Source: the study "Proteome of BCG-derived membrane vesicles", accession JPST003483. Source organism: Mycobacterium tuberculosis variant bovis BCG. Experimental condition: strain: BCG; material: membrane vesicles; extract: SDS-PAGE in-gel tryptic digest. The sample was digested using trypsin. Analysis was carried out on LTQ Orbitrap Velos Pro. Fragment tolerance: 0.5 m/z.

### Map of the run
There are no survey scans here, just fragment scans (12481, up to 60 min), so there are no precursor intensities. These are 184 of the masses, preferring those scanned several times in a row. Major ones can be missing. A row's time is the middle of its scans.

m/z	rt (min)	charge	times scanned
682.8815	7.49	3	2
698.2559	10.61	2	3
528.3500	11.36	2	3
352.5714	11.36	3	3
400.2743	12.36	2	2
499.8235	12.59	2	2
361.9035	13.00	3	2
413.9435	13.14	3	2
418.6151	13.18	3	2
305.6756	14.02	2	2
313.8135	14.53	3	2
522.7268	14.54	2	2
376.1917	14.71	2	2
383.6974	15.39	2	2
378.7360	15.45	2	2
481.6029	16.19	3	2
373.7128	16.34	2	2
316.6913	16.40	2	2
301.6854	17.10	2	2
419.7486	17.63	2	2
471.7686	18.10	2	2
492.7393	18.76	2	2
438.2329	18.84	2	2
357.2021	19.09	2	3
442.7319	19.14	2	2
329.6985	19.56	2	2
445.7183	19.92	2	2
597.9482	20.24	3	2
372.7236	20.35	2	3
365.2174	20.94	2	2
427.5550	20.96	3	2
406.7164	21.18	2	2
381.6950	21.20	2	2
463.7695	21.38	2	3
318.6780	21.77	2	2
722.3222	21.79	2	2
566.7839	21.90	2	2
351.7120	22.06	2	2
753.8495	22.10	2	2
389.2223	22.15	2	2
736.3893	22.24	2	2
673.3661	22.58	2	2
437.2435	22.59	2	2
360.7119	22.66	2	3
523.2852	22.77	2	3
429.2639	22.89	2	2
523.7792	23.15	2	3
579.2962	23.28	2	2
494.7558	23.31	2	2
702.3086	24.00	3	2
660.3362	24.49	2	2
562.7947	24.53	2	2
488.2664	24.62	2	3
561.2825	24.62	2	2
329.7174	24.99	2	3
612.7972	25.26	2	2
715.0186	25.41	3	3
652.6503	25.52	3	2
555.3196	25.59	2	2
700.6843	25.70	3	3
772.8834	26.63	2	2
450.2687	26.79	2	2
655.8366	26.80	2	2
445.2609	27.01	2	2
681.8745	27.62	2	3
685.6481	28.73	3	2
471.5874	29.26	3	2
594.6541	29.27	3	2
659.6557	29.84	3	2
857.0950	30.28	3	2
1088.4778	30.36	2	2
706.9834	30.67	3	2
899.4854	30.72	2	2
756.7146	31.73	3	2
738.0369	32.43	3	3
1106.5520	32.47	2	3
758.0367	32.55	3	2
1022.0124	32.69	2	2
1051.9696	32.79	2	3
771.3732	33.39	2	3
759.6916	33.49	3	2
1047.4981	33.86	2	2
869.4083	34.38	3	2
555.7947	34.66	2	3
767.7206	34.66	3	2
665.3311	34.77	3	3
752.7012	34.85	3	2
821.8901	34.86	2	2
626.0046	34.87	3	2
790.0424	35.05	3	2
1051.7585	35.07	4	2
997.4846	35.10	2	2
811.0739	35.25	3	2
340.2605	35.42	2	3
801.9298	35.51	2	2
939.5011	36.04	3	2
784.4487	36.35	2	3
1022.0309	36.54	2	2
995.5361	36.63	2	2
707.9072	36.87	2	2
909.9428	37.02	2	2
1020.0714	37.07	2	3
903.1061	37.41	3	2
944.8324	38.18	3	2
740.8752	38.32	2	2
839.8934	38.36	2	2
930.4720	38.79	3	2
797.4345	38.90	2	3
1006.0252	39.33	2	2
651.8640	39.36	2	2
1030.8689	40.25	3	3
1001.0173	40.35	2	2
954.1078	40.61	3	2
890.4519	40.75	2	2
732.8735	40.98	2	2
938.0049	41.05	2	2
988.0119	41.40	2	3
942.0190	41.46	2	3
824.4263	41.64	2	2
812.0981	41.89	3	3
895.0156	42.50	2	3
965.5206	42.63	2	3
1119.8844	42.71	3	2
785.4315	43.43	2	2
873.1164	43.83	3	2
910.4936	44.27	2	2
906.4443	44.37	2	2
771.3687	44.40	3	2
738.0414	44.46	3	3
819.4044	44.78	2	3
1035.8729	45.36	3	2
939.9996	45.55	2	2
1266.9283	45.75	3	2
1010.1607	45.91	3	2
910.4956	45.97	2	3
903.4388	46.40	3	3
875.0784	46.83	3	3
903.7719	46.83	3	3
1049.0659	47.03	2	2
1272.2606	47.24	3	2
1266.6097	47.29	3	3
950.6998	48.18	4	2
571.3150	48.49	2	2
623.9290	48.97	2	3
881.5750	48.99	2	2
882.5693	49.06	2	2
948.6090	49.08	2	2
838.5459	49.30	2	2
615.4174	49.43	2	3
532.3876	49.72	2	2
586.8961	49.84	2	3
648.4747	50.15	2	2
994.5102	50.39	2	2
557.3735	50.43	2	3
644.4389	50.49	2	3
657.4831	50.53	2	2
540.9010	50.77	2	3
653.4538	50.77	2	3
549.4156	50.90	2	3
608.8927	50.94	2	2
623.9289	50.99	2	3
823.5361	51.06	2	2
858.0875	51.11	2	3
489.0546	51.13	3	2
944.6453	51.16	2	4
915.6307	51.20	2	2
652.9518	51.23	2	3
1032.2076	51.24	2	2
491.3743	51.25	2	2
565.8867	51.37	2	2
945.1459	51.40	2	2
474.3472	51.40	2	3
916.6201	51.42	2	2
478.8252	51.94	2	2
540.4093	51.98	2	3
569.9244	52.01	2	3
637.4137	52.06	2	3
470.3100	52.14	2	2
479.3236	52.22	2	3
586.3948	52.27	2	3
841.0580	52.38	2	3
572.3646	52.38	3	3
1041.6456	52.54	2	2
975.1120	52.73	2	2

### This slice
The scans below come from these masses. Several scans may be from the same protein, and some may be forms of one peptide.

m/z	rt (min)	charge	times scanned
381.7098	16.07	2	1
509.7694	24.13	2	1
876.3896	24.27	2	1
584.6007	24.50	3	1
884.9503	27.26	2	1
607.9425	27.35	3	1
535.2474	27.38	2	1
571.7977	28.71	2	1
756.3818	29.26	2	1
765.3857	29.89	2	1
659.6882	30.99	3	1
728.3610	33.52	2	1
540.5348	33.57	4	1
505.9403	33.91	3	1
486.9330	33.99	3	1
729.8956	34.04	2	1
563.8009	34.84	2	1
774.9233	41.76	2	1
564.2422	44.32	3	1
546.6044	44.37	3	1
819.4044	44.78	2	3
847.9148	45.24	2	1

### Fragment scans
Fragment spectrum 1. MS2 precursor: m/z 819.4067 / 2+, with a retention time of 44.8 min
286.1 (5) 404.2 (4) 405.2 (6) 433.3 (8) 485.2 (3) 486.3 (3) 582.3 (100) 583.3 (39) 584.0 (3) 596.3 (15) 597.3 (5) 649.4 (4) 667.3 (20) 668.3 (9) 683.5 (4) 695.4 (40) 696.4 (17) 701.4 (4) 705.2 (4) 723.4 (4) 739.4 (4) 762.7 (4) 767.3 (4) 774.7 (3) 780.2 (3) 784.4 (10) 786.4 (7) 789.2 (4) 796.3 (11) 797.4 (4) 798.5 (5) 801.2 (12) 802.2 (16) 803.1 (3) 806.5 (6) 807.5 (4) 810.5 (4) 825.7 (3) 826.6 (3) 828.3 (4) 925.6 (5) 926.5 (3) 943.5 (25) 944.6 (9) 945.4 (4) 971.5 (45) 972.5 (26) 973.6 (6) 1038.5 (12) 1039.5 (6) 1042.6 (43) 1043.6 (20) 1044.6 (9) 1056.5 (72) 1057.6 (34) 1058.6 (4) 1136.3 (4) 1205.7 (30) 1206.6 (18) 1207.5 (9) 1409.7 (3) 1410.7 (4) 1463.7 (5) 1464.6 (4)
Peptide matches:
  DLGFYAFELPFYR	high, 99%
From: UPF0182 protein Rv3193c (Rv3193c, P9WFL3)
Fragment matches: y3 (485.2), y4 (582.3), y5 (695.4), y7 (971.5), y8 (1042.6), y9 (1205.7), y11 (1409.7), b3 (286.1), b4 (433.3), b5 (596.3), b6 (667.3), b8 (943.5), b9 (1056.5), b12 (1463.7), y6-H2O (806.5), b6-H2O (649.4), b7-H2O (796.3), b9-H2O (1038.5), a4 (405.2), a7 (786.4), prec-H2O²⁺ (810.5), y4+i (583.3), b5+i (597.3), b6+i (668.3), y5+i (696.4), b8+i (944.6), y7+i (972.5), b9-H2O+i (1039.5), y8+i (1043.6), b9+i (1057.6), y9+i (1206.6), b12+i (1464.6)

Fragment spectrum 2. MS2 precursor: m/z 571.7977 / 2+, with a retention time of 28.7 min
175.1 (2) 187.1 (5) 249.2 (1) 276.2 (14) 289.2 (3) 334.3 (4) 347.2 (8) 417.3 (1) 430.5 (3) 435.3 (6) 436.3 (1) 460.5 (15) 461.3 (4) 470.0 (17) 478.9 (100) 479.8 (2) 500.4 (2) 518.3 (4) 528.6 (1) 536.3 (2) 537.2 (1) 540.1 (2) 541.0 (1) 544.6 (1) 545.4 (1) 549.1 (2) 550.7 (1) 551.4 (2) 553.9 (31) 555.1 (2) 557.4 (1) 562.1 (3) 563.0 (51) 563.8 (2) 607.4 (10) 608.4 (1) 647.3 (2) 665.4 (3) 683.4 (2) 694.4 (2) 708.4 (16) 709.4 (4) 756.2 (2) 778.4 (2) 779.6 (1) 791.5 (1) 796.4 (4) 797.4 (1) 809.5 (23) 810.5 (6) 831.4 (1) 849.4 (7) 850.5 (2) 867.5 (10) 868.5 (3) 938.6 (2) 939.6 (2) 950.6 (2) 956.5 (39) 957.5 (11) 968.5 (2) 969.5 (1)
Peptide matches:
  SVFTTM[+15.9949]LATR	high, 99%
From: UPF0182 protein Rv3193c (Rv3193c, P9WFL3)
Fragment matches: y2 (276.2), y3 (347.2), y4 (460.5), y5 (607.4), y6 (708.4), y7 (809.5), y8 (956.5), y8²⁺ (478.9), b2 (187.1), b3 (334.3), b4 (435.3), b5 (536.3), b6 (683.4), b7 (796.4), b8 (867.5), b9 (968.5), y8-H2O²⁺ (470.0), b5-H2O (518.3), b6-H2O (665.4), b7-H2O (778.4), b8-H2O (849.4), b9-H2O (950.6), prec-H2O²⁺ (563.0), b4+i (436.3), y5+i (608.4), y6+i (709.4), b7+i (797.4), y7+i (810.5), b8-H2O+i (850.5), b8+i (868.5), y8+i (957.5), b9+i (969.5)

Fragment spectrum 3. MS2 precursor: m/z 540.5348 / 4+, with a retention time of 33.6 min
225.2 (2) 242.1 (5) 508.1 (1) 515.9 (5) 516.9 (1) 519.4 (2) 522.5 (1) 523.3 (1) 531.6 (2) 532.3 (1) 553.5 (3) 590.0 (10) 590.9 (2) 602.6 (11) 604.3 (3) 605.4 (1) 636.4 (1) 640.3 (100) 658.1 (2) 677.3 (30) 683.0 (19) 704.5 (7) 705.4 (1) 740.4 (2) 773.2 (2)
Peptide matches:
  IQLFLHGGDFGVRDPQFGR	high, 99%
From: UPF0182 protein Rv3193c (Rv3193c, P9WFL3)
Fragment matches: y5 (604.3), y10²⁺ (590.0), y13²⁺ (704.5), y14²⁺ (773.2), y15³⁺ (553.5), y16³⁺ (602.6), y17³⁺ (640.3), y18³⁺ (683.0), b2 (242.1), y5+i (605.4)

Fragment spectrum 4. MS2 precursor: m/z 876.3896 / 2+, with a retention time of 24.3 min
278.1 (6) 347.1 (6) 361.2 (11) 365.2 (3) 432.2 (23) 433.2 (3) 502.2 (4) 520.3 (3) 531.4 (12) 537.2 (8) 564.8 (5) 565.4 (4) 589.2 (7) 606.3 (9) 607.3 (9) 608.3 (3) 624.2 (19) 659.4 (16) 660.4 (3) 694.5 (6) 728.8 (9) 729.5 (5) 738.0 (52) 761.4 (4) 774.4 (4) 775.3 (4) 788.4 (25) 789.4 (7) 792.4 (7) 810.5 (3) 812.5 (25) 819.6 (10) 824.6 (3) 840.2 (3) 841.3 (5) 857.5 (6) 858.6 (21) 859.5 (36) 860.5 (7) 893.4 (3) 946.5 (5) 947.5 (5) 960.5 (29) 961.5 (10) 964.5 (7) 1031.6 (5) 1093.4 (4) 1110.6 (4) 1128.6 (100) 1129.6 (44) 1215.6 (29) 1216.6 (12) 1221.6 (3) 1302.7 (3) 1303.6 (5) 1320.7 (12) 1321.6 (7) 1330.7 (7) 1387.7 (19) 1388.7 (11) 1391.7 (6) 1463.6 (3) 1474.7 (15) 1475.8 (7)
Peptide matches:
  NYSGDSPATAQ[+0.9840]QVAADR	fairly high, 95%
From: UPF0182 protein Rv3193c (Rv3193c, P9WFL3)
Fragment matches: y3 (361.2), y4 (432.2), y5 (531.4), y6 (659.4), y7 (788.4), y8 (859.5), y9 (960.5), y10 (1031.6), y11 (1128.6), y11²⁺ (564.8), y12 (1215.6), y13 (1330.7), y14 (1387.7), y14²⁺ (694.5), y15 (1474.7), y15²⁺ (738.0), y16²⁺ (819.6), b2 (278.1), b3 (365.2), b5 (537.2), b6 (624.2), b8 (792.4), b9 (893.4), b10 (964.5), b11 (1093.4), b12 (1221.6), b13 (1320.7), b14 (1391.7), y11-H2O (1110.6), y15-H2O²⁺ (728.8), b3-H2O (347.1), b5-NH3 (520.3), b6-H2O (606.3), b6-NH3 (607.3), b8-H2O (774.4), b8-NH3 (775.3), b10-H2O (946.5), b10-NH3 (947.5), b13-H2O (1302.7), b13-NH3 (1303.6), y4+i (433.2), y6+i (660.4), y7+i (789.4), y8+i (860.5), y9+i (961.5), y11+i (1129.6), y12+i (1216.6), b13+i (1321.6), y14+i (1388.7), y15+i (1475.8)

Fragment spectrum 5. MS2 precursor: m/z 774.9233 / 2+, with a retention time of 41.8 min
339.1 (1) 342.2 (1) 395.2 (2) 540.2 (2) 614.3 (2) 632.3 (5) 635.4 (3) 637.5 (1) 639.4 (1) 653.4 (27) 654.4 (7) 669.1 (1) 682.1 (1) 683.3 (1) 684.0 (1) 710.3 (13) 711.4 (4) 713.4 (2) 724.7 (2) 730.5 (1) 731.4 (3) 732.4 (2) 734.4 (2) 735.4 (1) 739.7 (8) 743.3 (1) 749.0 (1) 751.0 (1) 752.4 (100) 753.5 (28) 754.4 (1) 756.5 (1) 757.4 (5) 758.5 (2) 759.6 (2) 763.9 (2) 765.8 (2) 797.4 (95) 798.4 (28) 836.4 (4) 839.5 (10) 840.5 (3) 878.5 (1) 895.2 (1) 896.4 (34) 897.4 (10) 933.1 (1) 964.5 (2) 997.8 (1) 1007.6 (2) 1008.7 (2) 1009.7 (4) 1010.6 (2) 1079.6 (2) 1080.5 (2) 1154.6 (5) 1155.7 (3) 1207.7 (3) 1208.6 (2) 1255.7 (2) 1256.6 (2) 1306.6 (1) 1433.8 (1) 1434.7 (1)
Peptide matches:
  LLDPTIVSPAFTQF	high, 99%
From: UPF0182 protein Rv3193c (Rv3193c, P9WFL3)
Fragment matches: y3 (395.2), y6 (710.3), y7 (797.4), y8 (896.4), y9 (1009.7), y11 (1207.7), b5 (540.2), b6 (653.4), b7 (752.4), b8 (839.5), b10 (1007.6), b11 (1154.6), b12 (1255.7), b6-H2O (635.4), b7-H2O (734.4), b6+i (654.4), y6+i (711.4), b7-H2O+i (735.4), b7+i (753.5), y7+i (798.4), b8+i (840.5), y8+i (897.4), b10+i (1008.7), y9+i (1010.6), b11+i (1155.7), y11+i (1208.6), b12+i (1256.6)

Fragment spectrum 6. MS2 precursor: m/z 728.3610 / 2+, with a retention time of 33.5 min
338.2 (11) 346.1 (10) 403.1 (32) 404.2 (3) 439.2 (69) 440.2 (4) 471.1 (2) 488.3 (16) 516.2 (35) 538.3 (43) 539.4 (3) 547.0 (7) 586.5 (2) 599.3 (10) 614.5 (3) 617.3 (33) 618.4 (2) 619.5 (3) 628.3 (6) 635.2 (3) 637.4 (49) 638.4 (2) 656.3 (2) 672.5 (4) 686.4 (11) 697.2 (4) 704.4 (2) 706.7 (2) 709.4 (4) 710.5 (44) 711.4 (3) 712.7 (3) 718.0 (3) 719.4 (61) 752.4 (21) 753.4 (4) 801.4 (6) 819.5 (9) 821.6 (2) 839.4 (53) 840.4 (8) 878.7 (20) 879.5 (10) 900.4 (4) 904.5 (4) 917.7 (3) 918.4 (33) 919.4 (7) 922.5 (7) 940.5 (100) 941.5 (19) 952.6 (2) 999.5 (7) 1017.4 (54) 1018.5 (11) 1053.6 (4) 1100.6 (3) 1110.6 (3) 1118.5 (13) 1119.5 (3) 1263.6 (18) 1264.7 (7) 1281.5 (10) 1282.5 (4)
Peptide matches:
  [-17.0265]-QAYGLTSDVVTYR	high, 99%
From: UPF0182 protein Rv3193c (Rv3193c, P9WFL3)
Fragment matches: y2 (338.2), y3 (439.2), y4 (538.3), y5 (637.4), y6 (752.4), y7 (839.4), y8 (940.5), y9 (1053.6), y10 (1110.6), b3 (346.1), b4 (403.1), b5 (516.2), b6 (617.3), b7 (704.4), b8 (819.5), b9 (918.4), b10 (1017.4), b11 (1118.5), b12 (1281.5), y8-H2O (922.5), b6-H2O (599.3), b7-H2O (686.4), b8-H2O (801.4), b9-H2O (900.4), b10-H2O (999.5), b11-H2O (1100.6), b12-H2O (1263.6), a5 (488.3), prec-H2O²⁺ (719.4), b4+i (404.2), y3+i (440.2), y4+i (539.4), b6+i (618.4), y5+i (638.4), y6+i (753.4), y7+i (840.4), b9+i (919.4), y8+i (941.5), b10+i (1018.5), b11+i (1119.5), b12+i (1282.5)

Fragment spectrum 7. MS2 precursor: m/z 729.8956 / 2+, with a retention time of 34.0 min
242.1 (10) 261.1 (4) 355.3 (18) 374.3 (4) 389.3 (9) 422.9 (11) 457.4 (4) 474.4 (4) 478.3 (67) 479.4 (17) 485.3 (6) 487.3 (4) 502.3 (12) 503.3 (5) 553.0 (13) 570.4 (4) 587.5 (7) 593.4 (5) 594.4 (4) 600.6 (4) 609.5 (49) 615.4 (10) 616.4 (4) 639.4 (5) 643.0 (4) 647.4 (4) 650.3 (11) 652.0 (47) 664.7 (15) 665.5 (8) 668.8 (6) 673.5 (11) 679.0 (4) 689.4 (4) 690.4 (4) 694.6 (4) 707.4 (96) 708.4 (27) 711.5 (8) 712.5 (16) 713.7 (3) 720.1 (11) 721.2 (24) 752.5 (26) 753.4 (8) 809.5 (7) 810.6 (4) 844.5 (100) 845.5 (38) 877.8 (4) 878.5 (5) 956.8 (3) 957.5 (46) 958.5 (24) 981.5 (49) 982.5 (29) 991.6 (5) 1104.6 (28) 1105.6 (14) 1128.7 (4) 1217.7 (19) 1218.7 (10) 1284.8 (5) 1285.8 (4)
Peptide matches:
  IQLFLHGGDFGVR	high, 99%
From: UPF0182 protein Rv3193c (Rv3193c, P9WFL3)
Fragment matches: y4 (478.3), y5 (593.4), y6 (650.3), y7 (707.4), y8 (844.5), y8²⁺ (422.9), y9 (957.5), y10 (1104.6), y10²⁺ (553.0), y11 (1217.7), y11²⁺ (609.5), y12²⁺ (673.5), b2 (242.1), b3 (355.3), b4 (502.3), b5 (615.4), b6 (752.5), b7 (809.5), b9 (981.5), b10 (1128.7), b12 (1284.8), y7-H2O (689.4), y7-NH3 (690.4), b4-NH3 (485.3), a4 (474.4), a5 (587.5), prec-H2O²⁺ (721.2), y4+i (479.4), b4+i (503.3), b5+i (616.4), y7+i (708.4), b6+i (753.4), b7+i (810.6), y8+i (845.5), y9+i (958.5), b9+i (982.5), y10+i (1105.6), y11+i (1218.7), b12+i (1285.8)

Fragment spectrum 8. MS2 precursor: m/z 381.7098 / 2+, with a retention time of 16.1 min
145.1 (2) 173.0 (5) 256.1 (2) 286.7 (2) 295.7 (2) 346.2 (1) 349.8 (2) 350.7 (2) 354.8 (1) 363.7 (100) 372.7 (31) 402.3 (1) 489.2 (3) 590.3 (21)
Peptide matches:
  ATTSNIR	high, 99%
From: UPF0182 protein Rv3193c (Rv3193c, P9WFL3)
Fragment matches: y4 (489.2), y5 (590.3), y5²⁺ (295.7), b2 (173.0), prec-H2O²⁺ (372.7)

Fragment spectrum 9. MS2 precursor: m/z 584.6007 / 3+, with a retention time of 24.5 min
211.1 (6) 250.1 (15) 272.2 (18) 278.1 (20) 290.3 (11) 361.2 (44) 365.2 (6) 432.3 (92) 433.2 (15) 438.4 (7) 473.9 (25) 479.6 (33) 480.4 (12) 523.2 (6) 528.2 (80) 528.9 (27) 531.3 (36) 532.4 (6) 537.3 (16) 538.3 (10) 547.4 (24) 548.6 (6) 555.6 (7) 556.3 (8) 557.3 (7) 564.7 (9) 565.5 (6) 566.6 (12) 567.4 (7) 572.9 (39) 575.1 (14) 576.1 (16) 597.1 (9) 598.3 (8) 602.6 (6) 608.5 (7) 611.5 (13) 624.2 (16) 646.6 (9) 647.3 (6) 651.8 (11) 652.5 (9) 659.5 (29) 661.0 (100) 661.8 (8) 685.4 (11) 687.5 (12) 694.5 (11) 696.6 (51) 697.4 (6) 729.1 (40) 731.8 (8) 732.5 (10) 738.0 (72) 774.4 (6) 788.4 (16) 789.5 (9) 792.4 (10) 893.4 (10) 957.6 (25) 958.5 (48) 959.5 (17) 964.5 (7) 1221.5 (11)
The same neutral mass as scan 4, in a different charge state and at about the same time. Shared peaks include that scan's y3, y4, y5, y6, y7, y11²⁺, y14²⁺ and y15²⁺.
Peptide matches:
  NYSGDSPATAQ[+0.9840]QVAADR	high, 98%
From: UPF0182 protein Rv3193c (Rv3193c, P9WFL3)
Fragment matches: y2 (290.3), y3 (361.2), y4 (432.3), y5 (531.3), y6 (659.5), y7 (788.4), y11²⁺ (564.7), y12²⁺ (608.5), y14²⁺ (694.5), y15²⁺ (738.0), b2 (278.1), b3 (365.2), b5 (537.3), b6 (624.2), b8 (792.4), b9 (893.4), b10 (964.5), b11²⁺ (547.4), b12 (1221.5), b12²⁺ (611.5), b13²⁺ (661.0), b14²⁺ (696.6), b15²⁺ (731.8), y2-H2O (272.2), y14-H2O²⁺ (685.4), y15-H2O²⁺ (729.1), b9-H2O²⁺ (438.4), b10-H2O²⁺ (473.9), b13-H2O²⁺ (651.8), b14-H2O²⁺ (687.5), a2 (250.1), y4+i (433.2), y5+i (532.4)

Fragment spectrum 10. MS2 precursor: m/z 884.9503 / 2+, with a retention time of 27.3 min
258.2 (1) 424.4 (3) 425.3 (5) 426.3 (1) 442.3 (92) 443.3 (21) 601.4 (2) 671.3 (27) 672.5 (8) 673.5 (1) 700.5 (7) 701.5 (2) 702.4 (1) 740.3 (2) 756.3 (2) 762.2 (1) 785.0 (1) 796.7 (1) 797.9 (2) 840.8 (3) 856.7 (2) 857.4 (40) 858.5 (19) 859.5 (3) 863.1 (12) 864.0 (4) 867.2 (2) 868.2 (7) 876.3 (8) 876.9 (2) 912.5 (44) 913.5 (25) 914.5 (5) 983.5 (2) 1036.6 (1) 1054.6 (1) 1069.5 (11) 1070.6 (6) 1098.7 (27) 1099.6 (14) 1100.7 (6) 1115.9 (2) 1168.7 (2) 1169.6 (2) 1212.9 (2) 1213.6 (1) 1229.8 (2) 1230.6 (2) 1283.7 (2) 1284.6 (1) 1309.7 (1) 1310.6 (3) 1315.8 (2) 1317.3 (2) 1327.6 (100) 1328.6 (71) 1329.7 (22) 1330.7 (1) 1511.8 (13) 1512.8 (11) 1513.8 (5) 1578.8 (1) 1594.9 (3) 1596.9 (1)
Peptide matches:
  TRPVFVPDADNDPVAR	high, 99%
From: UPF0182 protein Rv3193c (Rv3193c, P9WFL3)
Fragment matches: y4 (442.3), y6 (671.3), y8 (857.4), y10 (1069.5), y11 (1168.7), y14 (1511.8), y14²⁺ (756.3), b5 (601.4), b6 (700.5), b8 (912.5), b9 (983.5), b10 (1098.7), b12 (1327.6), b15 (1594.9), y4-H2O (424.4), y4-NH3 (425.3), b12-NH3 (1310.6), y4+i (443.3), b6+i (701.5), y8+i (858.5), b8+i (913.5), b10+i (1099.6), y11+i (1169.6), b12+i (1328.6), y14+i (1512.8)

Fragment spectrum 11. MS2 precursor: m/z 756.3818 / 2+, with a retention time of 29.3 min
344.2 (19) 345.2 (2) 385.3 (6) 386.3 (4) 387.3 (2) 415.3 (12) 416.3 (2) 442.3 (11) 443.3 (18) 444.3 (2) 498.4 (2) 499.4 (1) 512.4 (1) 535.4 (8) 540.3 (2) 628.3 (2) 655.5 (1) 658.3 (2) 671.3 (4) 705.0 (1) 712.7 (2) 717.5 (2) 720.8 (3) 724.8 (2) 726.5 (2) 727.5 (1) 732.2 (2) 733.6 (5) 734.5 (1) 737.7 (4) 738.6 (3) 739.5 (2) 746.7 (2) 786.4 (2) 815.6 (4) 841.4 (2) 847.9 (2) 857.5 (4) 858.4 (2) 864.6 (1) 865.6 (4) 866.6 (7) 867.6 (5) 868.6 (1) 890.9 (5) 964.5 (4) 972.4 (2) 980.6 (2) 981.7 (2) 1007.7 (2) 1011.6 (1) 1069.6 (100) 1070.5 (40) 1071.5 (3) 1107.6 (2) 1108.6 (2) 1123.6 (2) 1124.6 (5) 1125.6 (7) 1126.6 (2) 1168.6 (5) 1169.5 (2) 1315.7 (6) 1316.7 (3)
Relative to scan 10, this peptide measures about 257.14 Da lighter. Recurring here: scan 10's y4, y6, y8, y10 and y11. Moved by the same mass: that scan's b5 to 344.2 (b3 here), b6 to 443.3 (b4 here), b9 to 726.5 (b7 here), b10 to 841.4 (b8 here).
Peptide matches:
  PVFVPDADNDPVAR	high, 99%
From: UPF0182 protein Rv3193c (Rv3193c, P9WFL3)
Fragment matches: y4 (442.3), y6 (671.3), y7 (786.4), y8 (857.5), y9 (972.4), y10 (1069.6), y10²⁺ (535.4), y11 (1168.6), y12 (1315.7), y12²⁺ (658.3), b3 (344.2), b4 (443.3), b7 (726.5), b8 (841.4), a4 (415.3), b4+i (444.3), y8+i (858.4), y11+i (1169.5), y12+i (1316.7)

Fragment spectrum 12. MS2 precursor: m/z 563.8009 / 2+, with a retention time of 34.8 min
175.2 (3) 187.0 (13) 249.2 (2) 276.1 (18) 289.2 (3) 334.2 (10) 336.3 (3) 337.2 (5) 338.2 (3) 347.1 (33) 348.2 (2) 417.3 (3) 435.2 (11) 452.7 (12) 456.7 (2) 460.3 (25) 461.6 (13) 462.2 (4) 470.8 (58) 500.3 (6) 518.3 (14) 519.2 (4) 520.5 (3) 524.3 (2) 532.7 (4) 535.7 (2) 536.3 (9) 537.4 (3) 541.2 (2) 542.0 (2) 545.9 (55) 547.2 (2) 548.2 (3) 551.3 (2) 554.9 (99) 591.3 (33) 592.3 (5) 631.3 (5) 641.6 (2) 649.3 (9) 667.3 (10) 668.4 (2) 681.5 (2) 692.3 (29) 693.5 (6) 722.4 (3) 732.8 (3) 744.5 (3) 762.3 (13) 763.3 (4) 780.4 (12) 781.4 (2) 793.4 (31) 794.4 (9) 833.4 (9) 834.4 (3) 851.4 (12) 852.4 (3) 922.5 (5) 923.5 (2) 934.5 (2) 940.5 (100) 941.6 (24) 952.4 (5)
Compared with scan 2, the neutral mass is about 15.99 Da lighter. Recurring here: that scan's b2, b3, b4, b5, y2, y3 and y4. Moved by the same mass: that scan's b6 to 667.3, b7 to 780.4, b8 to 851.4, b9 to 952.4, y5 to 591.3.
Peptide matches:
  SVFTTMLATR	high, 99%
From: UPF0182 protein Rv3193c (Rv3193c, P9WFL3)
Fragment matches: y1 (175.2), y2 (276.1), y3 (347.1), y4 (460.3), y5 (591.3), y6 (692.3), y7 (793.4), y8 (940.5), y8²⁺ (470.8), b2 (187.0), b3 (334.2), b4 (435.2), b5 (536.3), b6 (667.3), b7 (780.4), b8 (851.4), b9 (952.4), y8-H2O (922.5), b4-H2O (417.3), b5-H2O (518.3), b6-H2O (649.3), b7-H2O (762.3), b8-H2O (833.4), b9-H2O (934.5), prec-H2O²⁺ (554.9), b5-H2O+i (519.2), b5+i (537.4), y5+i (592.3), b6+i (668.4), y6+i (693.5), b7-H2O+i (763.3), b7+i (781.4), y7+i (794.4), b8-H2O+i (834.4), b8+i (852.4), y8-H2O+i (923.5), y8+i (941.6)

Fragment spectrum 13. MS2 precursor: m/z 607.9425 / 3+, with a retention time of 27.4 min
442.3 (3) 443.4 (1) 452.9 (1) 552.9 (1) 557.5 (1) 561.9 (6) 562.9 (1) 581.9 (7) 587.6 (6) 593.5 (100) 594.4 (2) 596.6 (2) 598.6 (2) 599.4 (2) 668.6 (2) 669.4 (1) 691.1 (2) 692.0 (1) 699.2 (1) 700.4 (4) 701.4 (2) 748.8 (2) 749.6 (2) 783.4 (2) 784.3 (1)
Peptide matches:
  TRPVFVPDADNDPVAR with an iron(III) ion in place of three protons (+52.911 Da) (unlocalised)	low, 40%
From: UPF0182 protein Rv3193c (Rv3193c, P9WFL3), if the peptide is right
Fragment matches: y4 (442.3), y10²⁺ (561.9), b6 (700.4), b12²⁺ (691.1), y4+i (443.4), b6+i (701.4)

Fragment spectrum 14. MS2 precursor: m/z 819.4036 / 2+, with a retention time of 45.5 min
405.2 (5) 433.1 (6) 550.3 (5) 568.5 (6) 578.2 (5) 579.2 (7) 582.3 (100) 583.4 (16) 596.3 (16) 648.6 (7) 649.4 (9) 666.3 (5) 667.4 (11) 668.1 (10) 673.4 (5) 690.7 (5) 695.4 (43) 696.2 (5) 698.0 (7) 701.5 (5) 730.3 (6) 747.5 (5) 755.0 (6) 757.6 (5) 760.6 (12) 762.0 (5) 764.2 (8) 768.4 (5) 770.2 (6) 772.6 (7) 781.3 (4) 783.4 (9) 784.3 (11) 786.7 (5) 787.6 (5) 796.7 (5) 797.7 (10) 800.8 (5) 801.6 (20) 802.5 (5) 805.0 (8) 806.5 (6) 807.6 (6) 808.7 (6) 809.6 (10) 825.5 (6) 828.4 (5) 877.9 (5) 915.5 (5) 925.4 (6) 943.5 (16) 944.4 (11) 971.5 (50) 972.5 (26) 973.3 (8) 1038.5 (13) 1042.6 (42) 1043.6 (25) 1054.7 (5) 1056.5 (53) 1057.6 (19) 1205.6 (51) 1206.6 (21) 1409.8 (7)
The same precursor as scan 1. Shared peaks include scan 1's b8, b9, y4, y5, y7, y8, y9 and y11.
Peptide matches:
  DLGFYAFELPFYR	high, 99%
From: UPF0182 protein Rv3193c (Rv3193c, P9WFL3)
Fragment matches: y4 (582.3), y5 (695.4), y7 (971.5), y8 (1042.6), y9 (1205.6), y11 (1409.8), y12²⁺ (762.0), b4 (433.1), b5 (596.3), b6 (667.4), b8 (943.5), b9 (1056.5), y6-H2O (806.5), y10-H2O²⁺ (668.1), b5-H2O (578.2), b6-H2O (649.4), b8-H2O (925.4), b9-H2O (1038.5), a4 (405.2), a8 (915.5), y4+i (583.4), y5+i (696.2), b8+i (944.4), y7+i (972.5), y8+i (1043.6), b9+i (1057.6), y9+i (1206.6)

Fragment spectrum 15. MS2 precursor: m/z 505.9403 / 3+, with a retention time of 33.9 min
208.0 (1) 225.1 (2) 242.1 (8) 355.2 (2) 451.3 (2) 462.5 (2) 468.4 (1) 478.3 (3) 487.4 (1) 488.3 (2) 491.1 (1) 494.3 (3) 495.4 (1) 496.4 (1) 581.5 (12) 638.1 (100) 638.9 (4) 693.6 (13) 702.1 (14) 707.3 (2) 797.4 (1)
Relative to scan 7, the neutral mass is about 57.02 Da heavier. The peaks in common include scan 7's b2, y4 and y7. Shifted by that mass, divided by the ion's charge: that scan's y10²⁺ to 581.5, y11²⁺ to 638.1, y12²⁺ to 702.1.
Peptide matches:
  IQLFLH[+57.0215]GGDFGVR	medium, 70%
From: UPF0182 protein Rv3193c (Rv3193c, P9WFL3), if the peptide is right
Fragment matches: y4 (478.3), y7 (707.3), y10²⁺ (581.5), y11²⁺ (638.1), y12²⁺ (702.1), b2 (242.1), b2-NH3 (225.1)

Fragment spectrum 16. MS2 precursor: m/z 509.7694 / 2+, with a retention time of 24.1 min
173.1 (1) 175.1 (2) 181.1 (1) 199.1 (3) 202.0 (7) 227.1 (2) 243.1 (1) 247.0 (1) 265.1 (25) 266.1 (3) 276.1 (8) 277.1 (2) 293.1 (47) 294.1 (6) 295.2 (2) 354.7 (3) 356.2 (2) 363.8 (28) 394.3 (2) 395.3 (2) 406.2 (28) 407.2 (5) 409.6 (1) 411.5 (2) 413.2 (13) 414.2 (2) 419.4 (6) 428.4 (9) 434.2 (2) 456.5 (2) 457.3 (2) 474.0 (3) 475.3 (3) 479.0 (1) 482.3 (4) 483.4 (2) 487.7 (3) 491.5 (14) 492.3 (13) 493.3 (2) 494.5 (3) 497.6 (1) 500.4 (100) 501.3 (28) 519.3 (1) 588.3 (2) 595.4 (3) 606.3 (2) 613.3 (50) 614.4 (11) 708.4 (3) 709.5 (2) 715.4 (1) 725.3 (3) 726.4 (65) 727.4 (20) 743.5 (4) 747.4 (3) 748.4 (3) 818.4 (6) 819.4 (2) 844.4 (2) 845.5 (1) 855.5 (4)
Peptide matches:
  YELLSHTR	high, 99%
From: UPF0182 protein Rv3193c (Rv3193c, P9WFL3)
Fragment matches: y1 (175.1), y2 (276.1), y3 (413.2), y4 (500.4), y5 (613.3), y6 (726.4), y6²⁺ (363.8), y7 (855.5), y7²⁺ (428.4), b2 (293.1), b3 (406.2), b4 (519.3), b5 (606.3), b6 (743.5), b7 (844.4), y3-H2O (395.3), y4-H2O (482.3), y5-H2O (595.4), y6-H2O (708.4), b5-H2O (588.3), b6-H2O (725.3), a2 (265.1), b3+i (407.2), y3+i (414.2), y5+i (614.4), y6-H2O+i (709.5), y6+i (727.4), b7+i (845.5)

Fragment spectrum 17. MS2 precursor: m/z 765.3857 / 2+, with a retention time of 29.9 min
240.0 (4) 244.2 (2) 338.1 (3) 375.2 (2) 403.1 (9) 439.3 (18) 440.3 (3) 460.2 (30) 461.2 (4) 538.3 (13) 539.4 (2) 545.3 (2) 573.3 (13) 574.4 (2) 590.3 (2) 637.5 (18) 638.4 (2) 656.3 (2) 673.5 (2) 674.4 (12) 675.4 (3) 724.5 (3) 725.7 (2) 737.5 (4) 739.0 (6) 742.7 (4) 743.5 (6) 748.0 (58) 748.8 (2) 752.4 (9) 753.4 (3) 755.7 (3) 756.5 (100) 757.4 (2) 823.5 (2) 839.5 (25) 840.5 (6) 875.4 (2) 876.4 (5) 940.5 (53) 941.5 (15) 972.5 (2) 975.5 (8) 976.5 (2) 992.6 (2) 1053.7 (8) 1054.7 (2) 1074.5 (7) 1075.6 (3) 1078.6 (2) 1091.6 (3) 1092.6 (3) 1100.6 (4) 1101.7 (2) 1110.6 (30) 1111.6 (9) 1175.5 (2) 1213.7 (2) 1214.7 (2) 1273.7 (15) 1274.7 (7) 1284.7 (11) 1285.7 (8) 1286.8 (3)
Peptide matches: no peptide assigned

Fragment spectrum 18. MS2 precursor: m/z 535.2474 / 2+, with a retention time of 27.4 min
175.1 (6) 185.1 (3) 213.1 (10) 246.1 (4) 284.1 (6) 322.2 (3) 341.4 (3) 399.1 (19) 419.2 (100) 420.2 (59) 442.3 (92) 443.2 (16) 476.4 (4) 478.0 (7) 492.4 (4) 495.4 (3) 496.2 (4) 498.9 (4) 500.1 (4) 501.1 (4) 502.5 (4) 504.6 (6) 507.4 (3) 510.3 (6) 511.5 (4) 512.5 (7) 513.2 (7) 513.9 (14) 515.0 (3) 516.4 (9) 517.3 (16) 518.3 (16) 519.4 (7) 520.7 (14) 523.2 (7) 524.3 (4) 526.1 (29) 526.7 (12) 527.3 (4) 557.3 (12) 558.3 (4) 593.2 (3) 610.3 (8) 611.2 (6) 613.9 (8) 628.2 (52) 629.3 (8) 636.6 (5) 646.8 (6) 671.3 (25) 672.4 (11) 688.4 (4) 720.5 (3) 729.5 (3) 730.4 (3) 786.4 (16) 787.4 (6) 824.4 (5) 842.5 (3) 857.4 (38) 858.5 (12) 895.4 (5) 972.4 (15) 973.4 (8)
Compared with scan 11, this peptide measures about 442.27 Da lighter. Shared peaks include scan 11's y4, y6, y7, y8 and y9. Shifted by that mass: scan 11's b7 to 284.1 (b3 here), b8 to 399.1 (b4 here).
Peptide matches:
  PDADNDPVAR	high, 99%
From: UPF0182 protein Rv3193c (Rv3193c, P9WFL3)
Fragment matches: y1 (175.1), y2 (246.1), y4 (442.3), y5 (557.3), y6 (671.3), y7 (786.4), y8 (857.4), y9 (972.4), b2 (213.1), b3 (284.1), b4 (399.1), b6 (628.2), b8 (824.4), b9 (895.4), b5-NH3 (496.2), b6-H2O (610.3), a2 (185.1), prec-H2O²⁺ (526.1), y4+i (443.2), y5+i (558.3), b6+i (629.3), y6+i (672.4), y7+i (787.4), y8+i (858.5), y9+i (973.4)

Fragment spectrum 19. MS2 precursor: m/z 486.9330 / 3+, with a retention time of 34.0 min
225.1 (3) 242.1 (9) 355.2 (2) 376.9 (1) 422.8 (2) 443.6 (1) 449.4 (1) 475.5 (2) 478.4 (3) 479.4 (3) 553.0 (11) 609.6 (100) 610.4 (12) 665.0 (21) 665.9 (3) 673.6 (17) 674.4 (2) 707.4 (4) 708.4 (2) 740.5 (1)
Same neutral mass as scan 7, in a different charge state and at about the same time. Shared peaks include scan 7's b2, b3, y4, y7, y8²⁺, y10²⁺, y11²⁺ and y12²⁺.
Peptide matches:
  IQLFLHGGDFGVR	high, 99%
From: UPF0182 protein Rv3193c (Rv3193c, P9WFL3)
Fragment matches: y4 (478.4), y7 (707.4), y8²⁺ (422.8), y10²⁺ (553.0), y11²⁺ (609.6), y12²⁺ (673.6), b2 (242.1), b3 (355.2), b2-NH3 (225.1), y7+i (708.4)

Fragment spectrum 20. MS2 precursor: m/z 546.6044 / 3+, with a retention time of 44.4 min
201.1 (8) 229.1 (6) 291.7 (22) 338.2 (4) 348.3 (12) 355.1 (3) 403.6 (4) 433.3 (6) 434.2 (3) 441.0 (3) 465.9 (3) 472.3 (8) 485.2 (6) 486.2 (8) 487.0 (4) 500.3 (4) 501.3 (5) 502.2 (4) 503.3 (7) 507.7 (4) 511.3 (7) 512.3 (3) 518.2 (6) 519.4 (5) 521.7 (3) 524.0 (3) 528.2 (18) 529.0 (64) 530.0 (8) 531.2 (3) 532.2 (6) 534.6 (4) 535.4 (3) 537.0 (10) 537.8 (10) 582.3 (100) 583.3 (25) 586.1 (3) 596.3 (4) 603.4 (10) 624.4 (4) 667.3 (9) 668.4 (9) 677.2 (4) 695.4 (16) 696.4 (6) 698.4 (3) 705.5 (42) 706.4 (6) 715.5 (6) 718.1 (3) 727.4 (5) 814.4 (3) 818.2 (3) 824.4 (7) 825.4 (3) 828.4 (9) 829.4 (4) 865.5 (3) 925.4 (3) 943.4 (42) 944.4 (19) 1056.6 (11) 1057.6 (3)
The same neutral mass as scan 14, at another charge. Recurring here: that scan's b4, b5, b6, b8, b9, y4 and y5.
Peptide matches:
  DLGFYAFELPFYR	high, 99%
From: UPF0182 protein Rv3193c (Rv3193c, P9WFL3)
Fragment matches: y2 (338.2), y3 (485.2), y4 (582.3), y4²⁺ (291.7), y5 (695.4), y5²⁺ (348.3), y6 (824.4), y7²⁺ (486.2), y8²⁺ (521.7), y9²⁺ (603.4), y11²⁺ (705.5), b2 (229.1), b4 (433.3), b5 (596.3), b6 (667.3), b7 (814.4), b8 (943.4), b8²⁺ (472.3), b9 (1056.6), b9²⁺ (529.0), b8-H2O (925.4), a2 (201.1), y4+i (583.3), y5+i (696.4), y6+i (825.4), b8+i (944.4), b9+i (1057.6)

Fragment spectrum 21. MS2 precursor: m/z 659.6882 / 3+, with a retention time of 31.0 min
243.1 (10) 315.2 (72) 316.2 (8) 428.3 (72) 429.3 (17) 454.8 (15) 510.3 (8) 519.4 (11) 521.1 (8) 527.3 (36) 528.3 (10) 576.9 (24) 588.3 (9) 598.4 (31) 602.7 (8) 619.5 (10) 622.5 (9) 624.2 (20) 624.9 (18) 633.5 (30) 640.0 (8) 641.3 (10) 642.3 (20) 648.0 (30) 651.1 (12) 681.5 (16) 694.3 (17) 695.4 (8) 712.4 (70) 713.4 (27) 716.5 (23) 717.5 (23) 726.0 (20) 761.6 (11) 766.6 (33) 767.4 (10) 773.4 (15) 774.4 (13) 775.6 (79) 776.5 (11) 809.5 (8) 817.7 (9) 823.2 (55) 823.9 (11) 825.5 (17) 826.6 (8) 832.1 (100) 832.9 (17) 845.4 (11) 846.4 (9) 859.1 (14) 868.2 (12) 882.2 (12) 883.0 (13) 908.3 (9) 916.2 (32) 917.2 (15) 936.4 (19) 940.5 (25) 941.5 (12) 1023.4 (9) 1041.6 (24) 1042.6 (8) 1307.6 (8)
Peptide matches:
  GGKPFTGAGYTDINAVLPAK	high, 99%
From: UPF0182 protein Rv3193c (Rv3193c, P9WFL3)
Fragment matches: y3 (315.2), y4 (428.3), y5 (527.3), y6 (598.4), y7 (712.4), y8 (825.5), y9 (940.5), y10 (1041.6), y11²⁺ (602.7), y17²⁺ (868.2), b3 (243.1), b6 (588.3), b8 (716.5), b9 (773.4), b10 (936.4), b11²⁺ (519.4), b12²⁺ (576.9), b13²⁺ (633.5), b15²⁺ (726.0), b16²⁺ (775.6), b17²⁺ (832.1), b19²⁺ (916.2), y12-H2O²⁺ (622.5), y17-H2O²⁺ (859.1), b14-H2O²⁺ (681.5), b16-H2O²⁺ (766.6), b17-H2O²⁺ (823.2), y4+i (429.3), y5+i (528.3), y7+i (713.4), y8+i (826.6), y9+i (941.5), y10+i (1042.6)

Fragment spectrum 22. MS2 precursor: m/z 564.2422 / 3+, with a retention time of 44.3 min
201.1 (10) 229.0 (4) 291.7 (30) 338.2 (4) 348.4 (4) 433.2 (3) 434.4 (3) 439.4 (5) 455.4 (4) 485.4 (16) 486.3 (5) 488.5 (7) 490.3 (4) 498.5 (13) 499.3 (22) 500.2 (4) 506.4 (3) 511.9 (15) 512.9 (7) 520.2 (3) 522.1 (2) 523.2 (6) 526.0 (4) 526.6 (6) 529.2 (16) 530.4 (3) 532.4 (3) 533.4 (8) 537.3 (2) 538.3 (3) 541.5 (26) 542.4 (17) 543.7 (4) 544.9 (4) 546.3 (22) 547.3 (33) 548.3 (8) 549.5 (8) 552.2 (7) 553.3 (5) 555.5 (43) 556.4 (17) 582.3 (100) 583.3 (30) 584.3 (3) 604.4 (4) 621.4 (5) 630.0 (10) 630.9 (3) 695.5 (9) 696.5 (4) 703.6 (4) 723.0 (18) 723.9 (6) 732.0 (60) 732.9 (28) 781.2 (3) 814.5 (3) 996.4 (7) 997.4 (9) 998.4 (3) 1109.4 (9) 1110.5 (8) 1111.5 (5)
Relative to scan 1, this peptide measures about 52.91 Da heavier. Shared peaks include scan 1's b4, y3, y4 and y5. Shifted by that mass: that scan's b8 to 996.4, b9 to 1109.4.
Peptide matches:
  DLGFYAFELPFYR with an iron(III) ion in place of three protons (+52.911 Da); the site is not settled	fairly high, 90%
From: UPF0182 protein Rv3193c (Rv3193c, P9WFL3)
Fragment matches: y2 (338.2), y3 (485.4), y4 (582.3), y4²⁺ (291.7), y5 (695.5), y6²⁺ (439.4), y9²⁺ (630.0), y11²⁺ (732.0), b2 (229.0), b4 (433.2), b7 (814.5), b8 (996.4), b8²⁺ (498.5), b9 (1109.4), b9²⁺ (555.5), y11-H2O²⁺ (723.0), b9-H2O²⁺ (546.3), a2 (201.1), y3+i (486.3), y4+i (583.3), y5+i (696.5)

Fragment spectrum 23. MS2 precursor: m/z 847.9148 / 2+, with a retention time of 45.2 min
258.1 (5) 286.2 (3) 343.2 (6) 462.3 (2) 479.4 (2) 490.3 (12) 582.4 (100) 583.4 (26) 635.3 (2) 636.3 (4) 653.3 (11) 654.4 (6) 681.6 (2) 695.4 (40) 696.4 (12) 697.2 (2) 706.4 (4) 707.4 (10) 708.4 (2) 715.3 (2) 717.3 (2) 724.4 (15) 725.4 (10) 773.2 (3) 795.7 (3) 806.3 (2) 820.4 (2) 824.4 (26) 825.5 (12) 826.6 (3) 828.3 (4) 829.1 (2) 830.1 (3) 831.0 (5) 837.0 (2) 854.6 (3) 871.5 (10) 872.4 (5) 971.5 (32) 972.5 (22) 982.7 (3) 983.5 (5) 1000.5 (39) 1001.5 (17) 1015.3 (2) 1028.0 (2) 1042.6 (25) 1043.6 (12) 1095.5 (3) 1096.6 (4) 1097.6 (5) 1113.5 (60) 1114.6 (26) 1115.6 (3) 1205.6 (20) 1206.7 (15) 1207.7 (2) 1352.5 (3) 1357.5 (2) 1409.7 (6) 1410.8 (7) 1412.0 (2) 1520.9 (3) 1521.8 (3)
Compared with scan 1, this peptide measures about 57.02 Da heavier. The peaks in common include scan 1's y4, y5, y7, y8, y9 and y11. Shifted by that mass: scan 1's b3 to 343.2, b4 to 490.3, b5 to 653.3, b6 to 724.4, b8 to 1000.5.
Peptide matches:
  [+57.0215]-DLGFYAFELPFYR	medium, 65%
  D[+57.0215]LGFYAFELPFYR	very low, 5%
These differ only in where the modification sits.
From: UPF0182 protein Rv3193c (Rv3193c, P9WFL3), if the peptide is right
Fragment matches (top candidate): y4 (582.4), y5 (695.4), y6 (824.4), y7 (971.5), y8 (1042.6), y9 (1205.6), y11 (1409.7), b2 (286.2), b3 (343.2), b4 (490.3), b5 (653.3), b6 (724.4), b7 (871.5), b8 (1000.5), b9 (1113.5), b5-H2O (635.3), b5-NH3 (636.3), b6-H2O (706.4), b6-NH3 (707.4), b8-NH3 (983.5), b9-H2O (1095.5), a2 (258.1), a4 (462.3), y4+i (583.4), y5+i (696.4), b6-NH3+i (708.4), y6+i (825.5), b7+i (872.4), y7+i (972.5), b8+i (1001.5), y8+i (1043.6), b9+i (1114.6), y9+i (1206.7)

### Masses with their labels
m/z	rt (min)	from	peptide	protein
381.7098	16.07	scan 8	ATTSNIR	Rv3193c
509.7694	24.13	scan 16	YELLSHTR	Rv3193c
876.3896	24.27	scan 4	NYSGDSPATAQ[+0.9840]QVAADR	Rv3193c
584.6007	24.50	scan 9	NYSGDSPATAQ[+0.9840]QVAADR	Rv3193c
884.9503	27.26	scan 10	TRPVFVPDADNDPVAR	Rv3193c
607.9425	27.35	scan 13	TRPVFVPDADNDPVAR + an iron(III) ion in place of three protons (+52.911 Da) (site open) (only a guess)	Rv3193c, if the peptide is right
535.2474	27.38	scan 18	PDADNDPVAR	Rv3193c
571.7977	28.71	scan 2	SVFTTM[+15.9949]LATR	Rv3193c
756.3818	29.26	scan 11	PVFVPDADNDPVAR	Rv3193c
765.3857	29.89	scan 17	no label	-
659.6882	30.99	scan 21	GGKPFTGAGYTDINAVLPAK	Rv3193c
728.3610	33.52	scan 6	[-17.0265]-QAYGLTSDVVTYR	Rv3193c
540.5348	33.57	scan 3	IQLFLHGGDFGVRDPQFGR	Rv3193c
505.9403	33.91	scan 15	IQLFLH[+57.0215]GGDFGVR (uncertain)	Rv3193c, if the peptide is right
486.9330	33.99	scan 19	IQLFLHGGDFGVR	Rv3193c
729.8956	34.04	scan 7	IQLFLHGGDFGVR	Rv3193c
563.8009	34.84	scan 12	SVFTTMLATR	Rv3193c
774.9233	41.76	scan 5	LLDPTIVSPAFTQF	Rv3193c
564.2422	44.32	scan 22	DLGFYAFELPFYR with an iron(III) ion in place of three protons (+52.911 Da); the site is not settled	Rv3193c
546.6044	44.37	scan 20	DLGFYAFELPFYR	Rv3193c
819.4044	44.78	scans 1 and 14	DLGFYAFELPFYR	Rv3193c
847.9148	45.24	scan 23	[+57.0215]-DLGFYAFELPFYR (uncertain)	Rv3193c, if the peptide is right

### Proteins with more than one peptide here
- Scans 1, 2, 3, 4, 5, 6, 7, 8, 9, 10, 11, 12, 14, 16, 18, 19, 20, 21 and 22: 13 peptides of UPF0182 protein Rv3193c (Rv3193c, P9WFL3). These scans cover residues 53-62, 87-102, 137-168, 232-259 and 333-383 of its 992 residues. Scans 13, 15 and 23 may belong here too.